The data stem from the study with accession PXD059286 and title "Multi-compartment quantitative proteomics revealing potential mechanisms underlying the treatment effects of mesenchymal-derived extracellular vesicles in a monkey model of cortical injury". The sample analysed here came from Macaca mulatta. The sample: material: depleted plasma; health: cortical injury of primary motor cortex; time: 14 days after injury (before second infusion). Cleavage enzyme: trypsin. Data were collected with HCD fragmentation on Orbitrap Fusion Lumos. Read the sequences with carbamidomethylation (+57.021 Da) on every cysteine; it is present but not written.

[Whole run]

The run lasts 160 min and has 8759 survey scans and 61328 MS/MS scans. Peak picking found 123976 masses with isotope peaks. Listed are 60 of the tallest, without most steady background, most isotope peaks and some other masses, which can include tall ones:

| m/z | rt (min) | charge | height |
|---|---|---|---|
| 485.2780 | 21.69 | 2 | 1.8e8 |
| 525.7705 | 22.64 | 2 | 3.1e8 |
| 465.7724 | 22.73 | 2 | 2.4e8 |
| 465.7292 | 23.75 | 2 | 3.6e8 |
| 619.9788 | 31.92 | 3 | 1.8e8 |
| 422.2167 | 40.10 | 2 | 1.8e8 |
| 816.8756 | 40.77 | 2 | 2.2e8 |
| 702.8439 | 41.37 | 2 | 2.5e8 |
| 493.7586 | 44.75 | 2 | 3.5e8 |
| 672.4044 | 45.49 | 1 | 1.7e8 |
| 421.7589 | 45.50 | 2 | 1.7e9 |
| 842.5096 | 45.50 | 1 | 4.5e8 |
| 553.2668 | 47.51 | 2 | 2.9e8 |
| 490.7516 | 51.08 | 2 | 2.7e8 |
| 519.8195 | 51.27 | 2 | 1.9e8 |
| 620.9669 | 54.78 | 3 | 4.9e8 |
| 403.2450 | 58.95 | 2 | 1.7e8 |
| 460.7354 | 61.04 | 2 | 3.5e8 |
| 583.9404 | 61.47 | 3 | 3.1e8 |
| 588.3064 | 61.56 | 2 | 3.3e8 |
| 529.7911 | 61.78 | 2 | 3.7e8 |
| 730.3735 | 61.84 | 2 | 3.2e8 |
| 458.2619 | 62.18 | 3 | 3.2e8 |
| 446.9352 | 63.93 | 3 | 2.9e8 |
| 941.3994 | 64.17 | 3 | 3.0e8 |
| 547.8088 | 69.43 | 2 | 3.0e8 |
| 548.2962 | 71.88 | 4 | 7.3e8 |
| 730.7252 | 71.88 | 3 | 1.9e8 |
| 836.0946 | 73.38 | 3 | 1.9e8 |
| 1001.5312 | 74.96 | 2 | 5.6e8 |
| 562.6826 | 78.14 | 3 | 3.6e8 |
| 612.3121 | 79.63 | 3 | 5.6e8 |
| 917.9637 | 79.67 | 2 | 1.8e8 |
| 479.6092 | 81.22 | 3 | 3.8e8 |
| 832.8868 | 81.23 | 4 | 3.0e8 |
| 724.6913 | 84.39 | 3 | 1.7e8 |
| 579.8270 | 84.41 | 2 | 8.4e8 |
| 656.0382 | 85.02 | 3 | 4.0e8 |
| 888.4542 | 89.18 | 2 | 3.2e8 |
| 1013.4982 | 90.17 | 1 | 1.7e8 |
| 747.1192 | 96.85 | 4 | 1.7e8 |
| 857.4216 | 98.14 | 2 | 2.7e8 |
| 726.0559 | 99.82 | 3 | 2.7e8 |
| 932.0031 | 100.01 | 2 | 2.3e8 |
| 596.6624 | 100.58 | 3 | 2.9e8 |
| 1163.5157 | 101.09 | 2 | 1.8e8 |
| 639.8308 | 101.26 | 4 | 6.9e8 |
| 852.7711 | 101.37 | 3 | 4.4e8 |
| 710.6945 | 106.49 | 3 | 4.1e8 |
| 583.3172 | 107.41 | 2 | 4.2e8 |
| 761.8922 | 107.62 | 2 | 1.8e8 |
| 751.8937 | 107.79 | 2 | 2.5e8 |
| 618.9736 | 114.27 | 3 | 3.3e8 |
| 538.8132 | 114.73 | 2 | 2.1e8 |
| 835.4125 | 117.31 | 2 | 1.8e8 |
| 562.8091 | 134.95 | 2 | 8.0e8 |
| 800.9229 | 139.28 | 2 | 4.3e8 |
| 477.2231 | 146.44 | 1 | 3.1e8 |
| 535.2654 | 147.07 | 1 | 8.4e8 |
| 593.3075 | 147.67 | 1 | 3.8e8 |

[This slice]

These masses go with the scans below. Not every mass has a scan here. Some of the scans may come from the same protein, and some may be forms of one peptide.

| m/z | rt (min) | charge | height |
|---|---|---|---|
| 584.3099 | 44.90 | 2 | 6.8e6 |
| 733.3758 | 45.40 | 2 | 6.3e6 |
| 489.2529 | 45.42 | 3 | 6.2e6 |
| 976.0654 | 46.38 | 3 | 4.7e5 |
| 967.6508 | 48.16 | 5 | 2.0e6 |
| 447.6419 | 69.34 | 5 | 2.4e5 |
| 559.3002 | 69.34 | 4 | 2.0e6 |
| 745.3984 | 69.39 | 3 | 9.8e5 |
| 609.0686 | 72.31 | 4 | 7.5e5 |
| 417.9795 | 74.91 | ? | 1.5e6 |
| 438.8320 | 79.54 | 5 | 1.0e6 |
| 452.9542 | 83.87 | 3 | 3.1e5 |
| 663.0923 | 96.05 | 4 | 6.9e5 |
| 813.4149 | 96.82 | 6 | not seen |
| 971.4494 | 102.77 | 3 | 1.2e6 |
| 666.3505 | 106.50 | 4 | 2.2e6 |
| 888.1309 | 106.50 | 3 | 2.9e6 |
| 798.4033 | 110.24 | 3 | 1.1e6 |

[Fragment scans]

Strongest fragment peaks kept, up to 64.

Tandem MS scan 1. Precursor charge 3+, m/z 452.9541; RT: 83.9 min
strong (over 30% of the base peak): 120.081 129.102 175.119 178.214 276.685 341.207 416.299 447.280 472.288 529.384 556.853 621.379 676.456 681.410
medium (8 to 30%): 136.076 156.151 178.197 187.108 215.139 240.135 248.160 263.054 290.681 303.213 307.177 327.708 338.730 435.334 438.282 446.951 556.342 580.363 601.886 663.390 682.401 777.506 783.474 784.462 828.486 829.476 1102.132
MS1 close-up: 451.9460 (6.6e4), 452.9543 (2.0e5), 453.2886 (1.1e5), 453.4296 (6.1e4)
Interpreted peaks: no ion series assigned
Candidates: unassigned

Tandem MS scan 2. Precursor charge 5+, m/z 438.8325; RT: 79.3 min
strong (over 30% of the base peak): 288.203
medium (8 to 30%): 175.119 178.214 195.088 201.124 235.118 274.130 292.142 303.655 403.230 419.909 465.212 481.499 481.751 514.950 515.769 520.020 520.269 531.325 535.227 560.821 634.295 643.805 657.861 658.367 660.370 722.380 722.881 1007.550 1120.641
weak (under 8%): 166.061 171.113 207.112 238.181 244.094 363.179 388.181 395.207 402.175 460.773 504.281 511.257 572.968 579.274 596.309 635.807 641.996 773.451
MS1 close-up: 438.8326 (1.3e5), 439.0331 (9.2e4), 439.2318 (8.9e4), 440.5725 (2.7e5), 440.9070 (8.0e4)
Interpreted peaks: 175.119 y(1) +R, 288.203 y(2) +L, 403.230 y(3) +D, 531.325 y(4) +K, 660.370 y(5) +E, 773.451 y(6) +L, 1007.550 y(8) +SF, 504.281 y(8)^2, 1120.641 y(9) +L, 560.821 y(9)^2, 419.909 y(10)^3 +H, 657.861 y(11)^2 +G, 722.380 y(12)^2 +E, 514.950 y(13)^3 +V, 171.113 b(2) +LG, 395.207 b(12)^3, 635.807 b(13)^2 +S, 195.088 internal-GH, 201.124 internal-LS, 235.118 internal-PH, 244.094 internal-AGD, 292.142 internal-GPH, 363.179 internal-GPHA, 658.367 y(11)^2+i, 722.881 y(12)^2+i
Candidates:
- LGPHAGDVEGHLSFLEKDLR	0.99
Source protein: Apolipoprotein A-IV (APOA4, F7FQN6)

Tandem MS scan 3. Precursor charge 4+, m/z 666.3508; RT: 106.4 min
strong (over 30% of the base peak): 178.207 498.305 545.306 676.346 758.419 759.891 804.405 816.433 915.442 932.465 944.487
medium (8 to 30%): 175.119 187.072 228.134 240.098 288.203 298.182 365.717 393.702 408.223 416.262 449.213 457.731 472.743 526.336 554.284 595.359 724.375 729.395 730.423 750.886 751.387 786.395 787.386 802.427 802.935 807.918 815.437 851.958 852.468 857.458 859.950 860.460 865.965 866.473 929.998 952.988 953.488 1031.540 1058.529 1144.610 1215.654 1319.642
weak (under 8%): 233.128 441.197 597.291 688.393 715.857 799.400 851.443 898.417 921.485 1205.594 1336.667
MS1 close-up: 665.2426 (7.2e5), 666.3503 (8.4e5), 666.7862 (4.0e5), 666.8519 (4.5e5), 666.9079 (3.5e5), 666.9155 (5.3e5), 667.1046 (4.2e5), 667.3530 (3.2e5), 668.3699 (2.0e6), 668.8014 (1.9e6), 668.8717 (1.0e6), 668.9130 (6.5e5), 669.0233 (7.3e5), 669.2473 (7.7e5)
Interpreted peaks: 175.119 y(1) +R, 288.203 y(2) +L, 416.262 y(3) +Q, 545.306 y(4) +E, 676.346 y(5) +M, 804.405 y(6) +Q, 932.465 y(7) +Q, 1031.540 y(8) +V, 1144.610 y(9) +L, 1215.654 y(10) +A, 729.395 y(12)^2 +NK, 802.935 y(13)^2 +F, 859.950 y(14)^2 +N, 952.988 y(16)^2 +GE, 498.305 b(4), 595.359 b(5) +P, 298.182 b(5)^2, 758.419 b(6) +Y, 815.437 b(7) +G, 408.223 b(7)^2, 944.487 b(8) +E, 472.743 b(8)^2, 1058.529 b(9) +N, 1205.594 b(10) +F, 1319.642 b(11) +N, 724.375 b(12)^2 +K, 759.891 b(13)^2 +A, 816.433 b(14)^2 +L, 865.965 b(15)^2 +V, 929.998 b(16)^2 +Q, 786.395 y(6)-H2O, 787.386 y(6)-NH3, 393.702 y(6)-H2O^2, 915.442 y(7)-NH3, 457.731 y(7)-H2O^2, 851.443 y(14)-NH3^2, 715.857 b(12)-NH3^2, 750.886 b(13)-H2O^2, 807.918 b(14)-NH3^2, 857.458 b(15)-NH3^2, 921.485 b(16)-NH3^2, 730.423 a(6), 187.072 internal-GE, 228.134 internal-VQ, 751.387 b(13)-H2O^2+i, 866.473 b(15)^2+i, 953.488 y(16)^2+i
Candidates:
- LRVEPYGENFNKALVQQMEQLR	0.99
Source protein: Apolipoprotein A-IV (APOA4, F7FQN6)

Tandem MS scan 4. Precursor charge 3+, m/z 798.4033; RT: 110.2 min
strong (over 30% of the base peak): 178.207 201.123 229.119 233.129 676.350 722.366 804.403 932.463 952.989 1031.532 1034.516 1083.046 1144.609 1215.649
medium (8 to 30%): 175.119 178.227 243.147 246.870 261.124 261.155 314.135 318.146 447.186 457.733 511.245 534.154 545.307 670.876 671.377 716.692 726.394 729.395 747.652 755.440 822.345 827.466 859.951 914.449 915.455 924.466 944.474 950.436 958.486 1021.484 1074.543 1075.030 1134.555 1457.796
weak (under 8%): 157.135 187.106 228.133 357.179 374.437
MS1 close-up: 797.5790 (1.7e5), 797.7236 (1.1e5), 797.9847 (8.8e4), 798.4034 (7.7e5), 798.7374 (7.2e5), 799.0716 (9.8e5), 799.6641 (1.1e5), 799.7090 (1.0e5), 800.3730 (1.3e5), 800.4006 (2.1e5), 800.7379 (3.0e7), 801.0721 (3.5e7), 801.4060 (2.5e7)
Compared with scan 3, this peptide measures about 269.19 Da lighter. Shared peaks include that scan's y(6), y(7), y(8), y(9), y(10), y(12)^2, y(14)^2 and y(16)^2. Moved by the same mass: that scan's b(4) to 229.119 (b(2) here).
Interpreted peaks: 175.119 y(1) +R, 545.307 y(4) +EQL, 676.350 y(5) +M, 804.403 y(6) +Q, 932.463 y(7) +Q, 1031.532 y(8) +V, 1144.609 y(9) +L, 1215.649 y(10) +A, 1457.796 y(12) +NK, 729.395 y(12)^2, 859.951 y(14)^2 +NF, 924.466 y(15)^2 +E, 952.989 y(16)^2 +G, 1034.516 y(17)^2 +Y, 1083.046 y(18)^2 +P, 229.119 b(2) +VE, 914.449 y(7)-H2O, 457.733 y(7)-H2O^2, 944.474 y(16)-NH3^2, 1074.543 y(18)-NH3^2, 722.366 b(13)-H2O^2, 201.123 a(2), 228.133 internal-VQ, 233.129 internal-PY-CO, 243.147 internal-NK, 261.124 internal-PY, 318.146 internal-PYG, 447.186 internal-EPYG
Candidates:
- VEPYGENFNKALVQQMEQLR	0.99
Source protein: Apolipoprotein A-IV (APOA4, F7FQN6)

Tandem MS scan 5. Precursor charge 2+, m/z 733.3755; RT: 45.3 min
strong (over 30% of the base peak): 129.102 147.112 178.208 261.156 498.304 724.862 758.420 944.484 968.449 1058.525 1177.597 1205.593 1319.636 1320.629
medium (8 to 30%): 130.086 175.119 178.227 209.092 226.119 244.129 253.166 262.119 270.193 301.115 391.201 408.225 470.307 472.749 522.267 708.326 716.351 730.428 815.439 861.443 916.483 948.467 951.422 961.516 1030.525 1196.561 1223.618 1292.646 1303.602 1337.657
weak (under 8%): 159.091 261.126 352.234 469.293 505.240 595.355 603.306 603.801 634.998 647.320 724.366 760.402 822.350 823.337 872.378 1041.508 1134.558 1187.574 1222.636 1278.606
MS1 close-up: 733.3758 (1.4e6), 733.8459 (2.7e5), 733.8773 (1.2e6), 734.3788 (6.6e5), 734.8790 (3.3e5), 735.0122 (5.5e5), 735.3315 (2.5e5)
Relative to scan 3, the neutral mass is about 1196.64 Da lighter. The peaks in common include scan 3's b(5), b(6), b(7), b(8), b(8)^2, b(9), b(10) and b(11).
Interpreted peaks: 147.112 y(1) +K, 261.156 y(2) +N, 408.225 y(3) +F, 522.267 y(4) +N, 708.326 y(6) +GE, 968.449 y(8) +PY, 1196.561 y(10) +VE, 270.193 b(2) +LR, 498.304 b(4) +VE, 595.355 b(5) +P, 758.420 b(6) +Y, 815.439 b(7) +G, 944.484 b(8) +E, 472.749 b(8)^2, 1058.525 b(9) +N, 1205.593 b(10) +F, 603.306 b(10)^2, 1319.636 b(11) +N, 129.102 y(1)-H2O, 130.086 y(1)-NH3, 244.129 y(2)-NH3, 391.201 y(3)-NH3, 505.240 y(4)-NH3, 951.422 y(8)-NH3, 253.166 b(2)-NH3, 352.234 b(3)-NH3, 1041.508 b(9)-NH3, 1187.574 b(10)-H2O, 470.307 a(4), 730.428 a(6), 916.483 a(8), 1030.525 a(9), 1177.597 a(10), 724.366 parent-H2O^2, 724.862 parent-NH3^2, 261.126 internal-PY, 262.119 internal-NF, 301.115 internal-GEN
Candidates:
- LRVEPYGENFNK	0.99
Source protein: Apolipoprotein A-IV (APOA4, F7FQN6)

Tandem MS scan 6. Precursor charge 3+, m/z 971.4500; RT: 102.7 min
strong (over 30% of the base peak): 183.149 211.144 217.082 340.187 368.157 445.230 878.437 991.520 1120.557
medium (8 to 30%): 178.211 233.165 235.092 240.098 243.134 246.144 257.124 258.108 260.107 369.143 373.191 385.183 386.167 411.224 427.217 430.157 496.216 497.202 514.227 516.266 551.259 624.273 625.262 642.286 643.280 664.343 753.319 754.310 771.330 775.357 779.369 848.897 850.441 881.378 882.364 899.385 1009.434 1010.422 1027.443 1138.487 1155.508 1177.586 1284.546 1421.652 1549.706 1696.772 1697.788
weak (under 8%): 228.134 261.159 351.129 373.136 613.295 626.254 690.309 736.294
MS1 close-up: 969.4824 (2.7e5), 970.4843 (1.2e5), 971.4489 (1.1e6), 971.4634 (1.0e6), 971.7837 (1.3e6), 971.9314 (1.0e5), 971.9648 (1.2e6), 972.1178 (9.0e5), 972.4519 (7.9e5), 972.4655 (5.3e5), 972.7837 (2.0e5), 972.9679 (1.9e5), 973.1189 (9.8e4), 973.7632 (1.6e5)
Interpreted peaks: 235.092 y(2) +ES, 445.230 y(4) +PL, 516.266 y(5) +A, 258.108 b(2) +EQ, 386.167 b(3) +Q, 514.227 b(4) +Q, 642.286 b(5) +Q, 771.330 b(6) +E, 899.385 b(7) +Q, 1027.443 b(8) +Q, 1155.508 b(9) +Q, 1284.546 b(10) +E, 217.082 y(2)-H2O, 427.217 y(4)-H2O, 240.098 b(2)-H2O, 368.157 b(3)-H2O, 369.143 b(3)-NH3, 496.216 b(4)-H2O, 497.202 b(4)-NH3, 624.273 b(5)-H2O, 625.262 b(5)-NH3, 753.319 b(6)-H2O, 881.378 b(7)-H2O, 882.364 b(7)-NH3, 1009.434 b(8)-H2O, 1010.422 b(8)-NH3, 1138.487 b(9)-NH3, 183.149 internal-PL-CO, 211.144 internal-PL, 228.134 internal-QV, 243.134 internal-LE, 257.124 internal-QQ, 260.107 internal-QM, 340.187 internal-PLE, 373.191 internal-QML, 385.183 internal-QQQ, 411.224 internal-APLE
Candidates:
- EQQQQEQQQEQQQEQVQMLAPLES	0.99
Source protein: Apolipoprotein A-IV (APOA4, F7FQN6)

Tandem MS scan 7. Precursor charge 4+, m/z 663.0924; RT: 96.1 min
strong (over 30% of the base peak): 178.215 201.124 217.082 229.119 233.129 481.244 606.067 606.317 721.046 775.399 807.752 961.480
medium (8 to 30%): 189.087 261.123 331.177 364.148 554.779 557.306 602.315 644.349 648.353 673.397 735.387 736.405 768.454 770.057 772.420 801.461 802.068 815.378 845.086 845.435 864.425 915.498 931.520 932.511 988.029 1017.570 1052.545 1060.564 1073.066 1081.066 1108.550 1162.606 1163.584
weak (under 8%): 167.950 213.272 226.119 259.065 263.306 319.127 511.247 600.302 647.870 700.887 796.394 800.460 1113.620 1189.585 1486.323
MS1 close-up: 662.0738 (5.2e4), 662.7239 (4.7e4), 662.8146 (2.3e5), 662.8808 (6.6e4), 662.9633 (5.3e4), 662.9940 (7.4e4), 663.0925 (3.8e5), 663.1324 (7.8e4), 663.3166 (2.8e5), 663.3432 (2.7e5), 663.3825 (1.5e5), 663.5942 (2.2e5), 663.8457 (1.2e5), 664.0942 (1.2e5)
Against scan 4, this peptide measures about 256.15 Da heavier. The peaks in common include that scan's b(2). Shifted by that mass, divided by the ion's charge: that scan's y(4) to 801.461 (y(6) here), y(5) to 932.511 (y(7) here), y(6) to 1060.564 (y(8) here), y(14)^2 to 988.029 (y(16)^2 here), y(15)^2 to 1052.545 (y(17)^2 here).
Interpreted peaks: 801.461 y(6), 932.511 y(7) +M, 1060.564 y(8) +Q, 644.349 y(10)^2 +VQ, 700.887 y(11)^2 +L, 736.405 y(12)^2 +A, 800.460 y(13)^2 +K, 988.029 y(16)^2 +NFN, 1052.545 y(17)^2 +E, 1081.066 y(18)^2 +G, 721.046 y(18)^3, 1162.606 y(19)^2 +Y, 775.399 y(19)^3, 807.752 y(20)^3 +P, 606.067 y(20)^4, 229.119 b(2) +VE, 201.124 a(2), 606.317 y(20)^4+i
Candidates:
- VEPYGENFNKALVQQMEQLRQK	0.99
Source protein: Apolipoprotein A-IV (APOA4, F7FQN6)

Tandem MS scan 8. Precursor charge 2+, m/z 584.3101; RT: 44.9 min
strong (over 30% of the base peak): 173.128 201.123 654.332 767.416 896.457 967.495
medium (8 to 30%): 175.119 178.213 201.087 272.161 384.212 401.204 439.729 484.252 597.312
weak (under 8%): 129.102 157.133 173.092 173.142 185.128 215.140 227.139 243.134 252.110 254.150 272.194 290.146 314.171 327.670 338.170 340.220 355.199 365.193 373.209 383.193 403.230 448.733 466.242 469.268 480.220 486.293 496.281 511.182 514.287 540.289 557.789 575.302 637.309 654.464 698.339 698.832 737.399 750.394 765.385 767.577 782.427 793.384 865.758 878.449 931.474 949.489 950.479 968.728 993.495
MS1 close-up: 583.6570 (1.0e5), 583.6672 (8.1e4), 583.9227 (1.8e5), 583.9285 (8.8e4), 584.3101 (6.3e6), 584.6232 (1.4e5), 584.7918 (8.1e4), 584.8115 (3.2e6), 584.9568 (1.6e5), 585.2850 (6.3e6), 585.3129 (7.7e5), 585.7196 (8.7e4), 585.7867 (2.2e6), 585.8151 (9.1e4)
Interpreted peaks: 175.119 y(1) +R, 290.146 y(2) +D, 403.230 y(3) +L, 540.289 y(4) +H, 597.312 y(5) +G, 654.332 y(6) +G, 327.670 y(6)^2, 767.416 y(7) +L, 384.212 y(7)^2, 896.457 y(8) +E, 448.733 y(8)^2, 967.495 y(9) +A, 484.252 y(9)^2, 201.123 b(2) +SL, 272.161 b(3) +A, 401.204 b(4) +E, 514.287 b(5) +L, 765.385 b(8) +GGH, 993.495 b(10) +LD, 637.309 y(6)-NH3, 750.394 y(7)-NH3, 878.449 y(8)-H2O, 439.729 y(8)-H2O^2, 949.489 y(9)-H2O, 254.150 b(3)-H2O, 496.281 b(5)-H2O, 173.128 a(2), 373.209 a(4), 486.293 a(5), 737.399 a(8), 575.302 parent-H2O^2, 157.133 internal-LA-CO, 173.092 internal-AE-CO, 185.128 internal-LA, 201.087 internal-AE, 215.140 internal-EL-CO, 243.134 internal-EL, 252.110 internal-GGH, 314.171 internal-LAE, 365.193 internal-LGGH
Candidates:
- SLAELGGHLDR	0.99
Source protein: Apolipoprotein A-IV (APOA4, F7FQN6)

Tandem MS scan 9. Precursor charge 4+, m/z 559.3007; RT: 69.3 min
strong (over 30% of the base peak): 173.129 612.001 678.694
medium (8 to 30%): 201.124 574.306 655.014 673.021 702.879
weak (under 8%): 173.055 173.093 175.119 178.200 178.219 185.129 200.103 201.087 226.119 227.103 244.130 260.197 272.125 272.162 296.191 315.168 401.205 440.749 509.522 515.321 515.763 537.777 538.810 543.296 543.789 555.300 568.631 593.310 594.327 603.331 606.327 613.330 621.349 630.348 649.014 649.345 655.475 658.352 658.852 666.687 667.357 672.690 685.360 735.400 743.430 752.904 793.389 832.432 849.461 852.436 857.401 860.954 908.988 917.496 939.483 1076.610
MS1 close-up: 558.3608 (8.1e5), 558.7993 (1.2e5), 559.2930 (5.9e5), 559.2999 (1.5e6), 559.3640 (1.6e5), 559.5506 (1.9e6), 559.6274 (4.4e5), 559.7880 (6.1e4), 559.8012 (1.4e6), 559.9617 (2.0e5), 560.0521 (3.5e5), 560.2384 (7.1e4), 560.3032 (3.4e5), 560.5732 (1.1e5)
Against scan 8, this peptide measures about 1066.57 Da heavier. Recurring here: scan 8's b(2), b(3), b(4) and y(1). Moved by the same mass, divided by the ion's charge: that scan's y(6)^2 to 860.954 (y(14)^2 here), y(7)^2 to 917.496 (y(15)^2 here).
Interpreted peaks: 175.119 y(1) +R, 296.191 y(4)^2 +FRL, 849.461 y(6) +EE, 543.296 y(8)^2 +HV, 621.349 y(9)^2 +R, 735.400 y(11)^2 +LD, 555.300 y(13)^3 +GH, 860.954 y(14)^2 +G, 574.306 y(14)^3, 917.496 y(15)^2 +L, 612.001 y(15)^3, 655.014 y(16)^3 +E, 678.694 y(17)^3 +A, 201.124 b(2) +SL, 272.162 b(3) +A, 401.205 b(4) +E, 852.436 y(14)-NH3^2, 908.988 y(15)-NH3^2, 173.129 a(2), 173.093 internal-AE-CO, 185.129 internal-LA, 201.087 internal-AE
Candidates:
- SLAELGGHLDRHVEEFRLR	0.99
Source protein: Apolipoprotein A-IV (APOA4, F7FQN6)

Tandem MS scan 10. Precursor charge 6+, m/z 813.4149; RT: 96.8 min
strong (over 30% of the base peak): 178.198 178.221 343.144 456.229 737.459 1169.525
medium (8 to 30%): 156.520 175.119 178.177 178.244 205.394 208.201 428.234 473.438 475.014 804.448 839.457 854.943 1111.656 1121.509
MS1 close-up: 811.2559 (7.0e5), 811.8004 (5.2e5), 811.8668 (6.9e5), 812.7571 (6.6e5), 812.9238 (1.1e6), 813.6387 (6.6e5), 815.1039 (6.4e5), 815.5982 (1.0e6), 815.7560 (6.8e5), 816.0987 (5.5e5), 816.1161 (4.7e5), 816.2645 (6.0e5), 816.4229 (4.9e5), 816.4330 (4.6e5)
Interpreted peaks: no ion series assigned
Candidates: unidentified

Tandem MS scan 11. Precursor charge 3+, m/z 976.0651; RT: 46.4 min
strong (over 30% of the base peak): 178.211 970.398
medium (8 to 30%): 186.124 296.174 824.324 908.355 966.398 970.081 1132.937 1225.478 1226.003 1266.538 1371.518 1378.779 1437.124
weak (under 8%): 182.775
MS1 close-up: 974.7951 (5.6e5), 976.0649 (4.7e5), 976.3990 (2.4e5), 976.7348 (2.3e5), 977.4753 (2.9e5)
Interpreted peaks: no ion series assigned
Candidates: none found

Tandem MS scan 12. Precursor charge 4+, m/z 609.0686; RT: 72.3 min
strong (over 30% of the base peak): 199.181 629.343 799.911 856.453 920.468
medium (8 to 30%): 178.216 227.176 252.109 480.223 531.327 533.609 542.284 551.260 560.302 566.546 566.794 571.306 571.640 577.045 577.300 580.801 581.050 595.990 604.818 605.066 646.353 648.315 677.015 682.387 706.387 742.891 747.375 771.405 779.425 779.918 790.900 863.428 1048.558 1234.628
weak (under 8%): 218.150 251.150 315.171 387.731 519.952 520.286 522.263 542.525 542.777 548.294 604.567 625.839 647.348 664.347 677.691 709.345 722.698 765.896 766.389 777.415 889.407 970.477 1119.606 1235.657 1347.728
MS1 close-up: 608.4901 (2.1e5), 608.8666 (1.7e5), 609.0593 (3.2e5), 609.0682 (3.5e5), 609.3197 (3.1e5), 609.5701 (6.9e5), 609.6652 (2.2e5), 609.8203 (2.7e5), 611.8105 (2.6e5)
Compared with scan 2, this peptide measures about 243.12 Da heavier. Moved by the same mass, divided by the ion's charge: that scan's y(2) to 531.327 (y(4) here), y(3) to 646.353 (y(5) here), y(8)^2 to 625.839 (y(10)^2 here), y(9)^2 to 682.387 (y(11)^2 here), y(11)^2 to 779.425 (y(13)^2 here).
Interpreted peaks: 531.327 y(4), 646.353 y(5) +D, 387.731 y(6)^2 +K, 625.839 y(10)^2, 682.387 y(11)^2 +L, 779.425 y(13)^2 +GH, 519.952 y(13)^3, 595.990 y(15)^3 +VE, 677.015 y(18)^3 +AGD, 722.698 y(19)^3 +H, 542.284 y(19)^4, 566.546 y(20)^4 +P, 580.801 y(21)^4 +G, 648.315 b(7), 747.375 b(8) +V, 709.345 b(14)^2, 765.896 b(15)^2 +L, 315.171 y(5)-NH3^2, 604.567 parent-H2O^4, 604.818 parent-NH3^4, 520.286 y(13)^3+i, 566.794 y(20)^4+i, 581.050 y(21)^4+i, 605.066 parent-NH3^4+i
Candidates:
- LGPHAGDVEGHLSFLEKDLRDK	0.99
Source protein: Apolipoprotein A-IV (APOA4, F7FQN6)
Probable co-eluting peptide: ILGGHLDAKGSFPWQAK (3+), giving 218.150 y(2), 227.176 b(2), 629.343 y(5), 706.387 b(7), 920.468 y(8), 1048.558 y(9), 1234.628 y(11)

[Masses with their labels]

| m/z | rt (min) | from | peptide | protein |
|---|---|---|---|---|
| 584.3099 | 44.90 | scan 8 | SLAELGGHLDR | APOA4 |
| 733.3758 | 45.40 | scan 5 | LRVEPYGENFNK | APOA4 |
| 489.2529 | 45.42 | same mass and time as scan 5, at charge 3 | LRVEPYGENFNK | APOA4 |
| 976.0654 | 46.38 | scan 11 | unknown | - |
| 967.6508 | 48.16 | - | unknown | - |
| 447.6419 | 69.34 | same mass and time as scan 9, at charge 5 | SLAELGGHLDRHVEEFRLR | APOA4 |
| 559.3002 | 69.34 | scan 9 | SLAELGGHLDRHVEEFRLR | APOA4 |
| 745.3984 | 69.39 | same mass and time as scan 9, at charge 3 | SLAELGGHLDRHVEEFRLR | APOA4 |
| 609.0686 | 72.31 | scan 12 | LGPHAGDVEGHLSFLEKDLRDK | APOA4 |
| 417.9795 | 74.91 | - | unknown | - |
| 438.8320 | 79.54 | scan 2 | LGPHAGDVEGHLSFLEKDLR | APOA4 |
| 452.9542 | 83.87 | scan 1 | unknown | - |
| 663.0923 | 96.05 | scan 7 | VEPYGENFNKALVQQMEQLRQK | APOA4 |
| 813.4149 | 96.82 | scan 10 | unknown | - |
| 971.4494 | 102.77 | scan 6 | EQQQQEQQQEQQQEQVQMLAPLES | APOA4 |
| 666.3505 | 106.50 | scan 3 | LRVEPYGENFNKALVQQMEQLR | APOA4 |
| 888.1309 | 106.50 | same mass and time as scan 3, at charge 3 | LRVEPYGENFNKALVQQMEQLR | APOA4 |
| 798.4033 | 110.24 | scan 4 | VEPYGENFNKALVQQMEQLR | APOA4 |

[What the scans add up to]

- Scans 2, 3, 4, 5, 6, 7, 8, 9 and 12: 9 peptides of Apolipoprotein A-IV (APOA4, F7FQN6). These scans cover residues 288-350 and 418-441 of its 441 residues.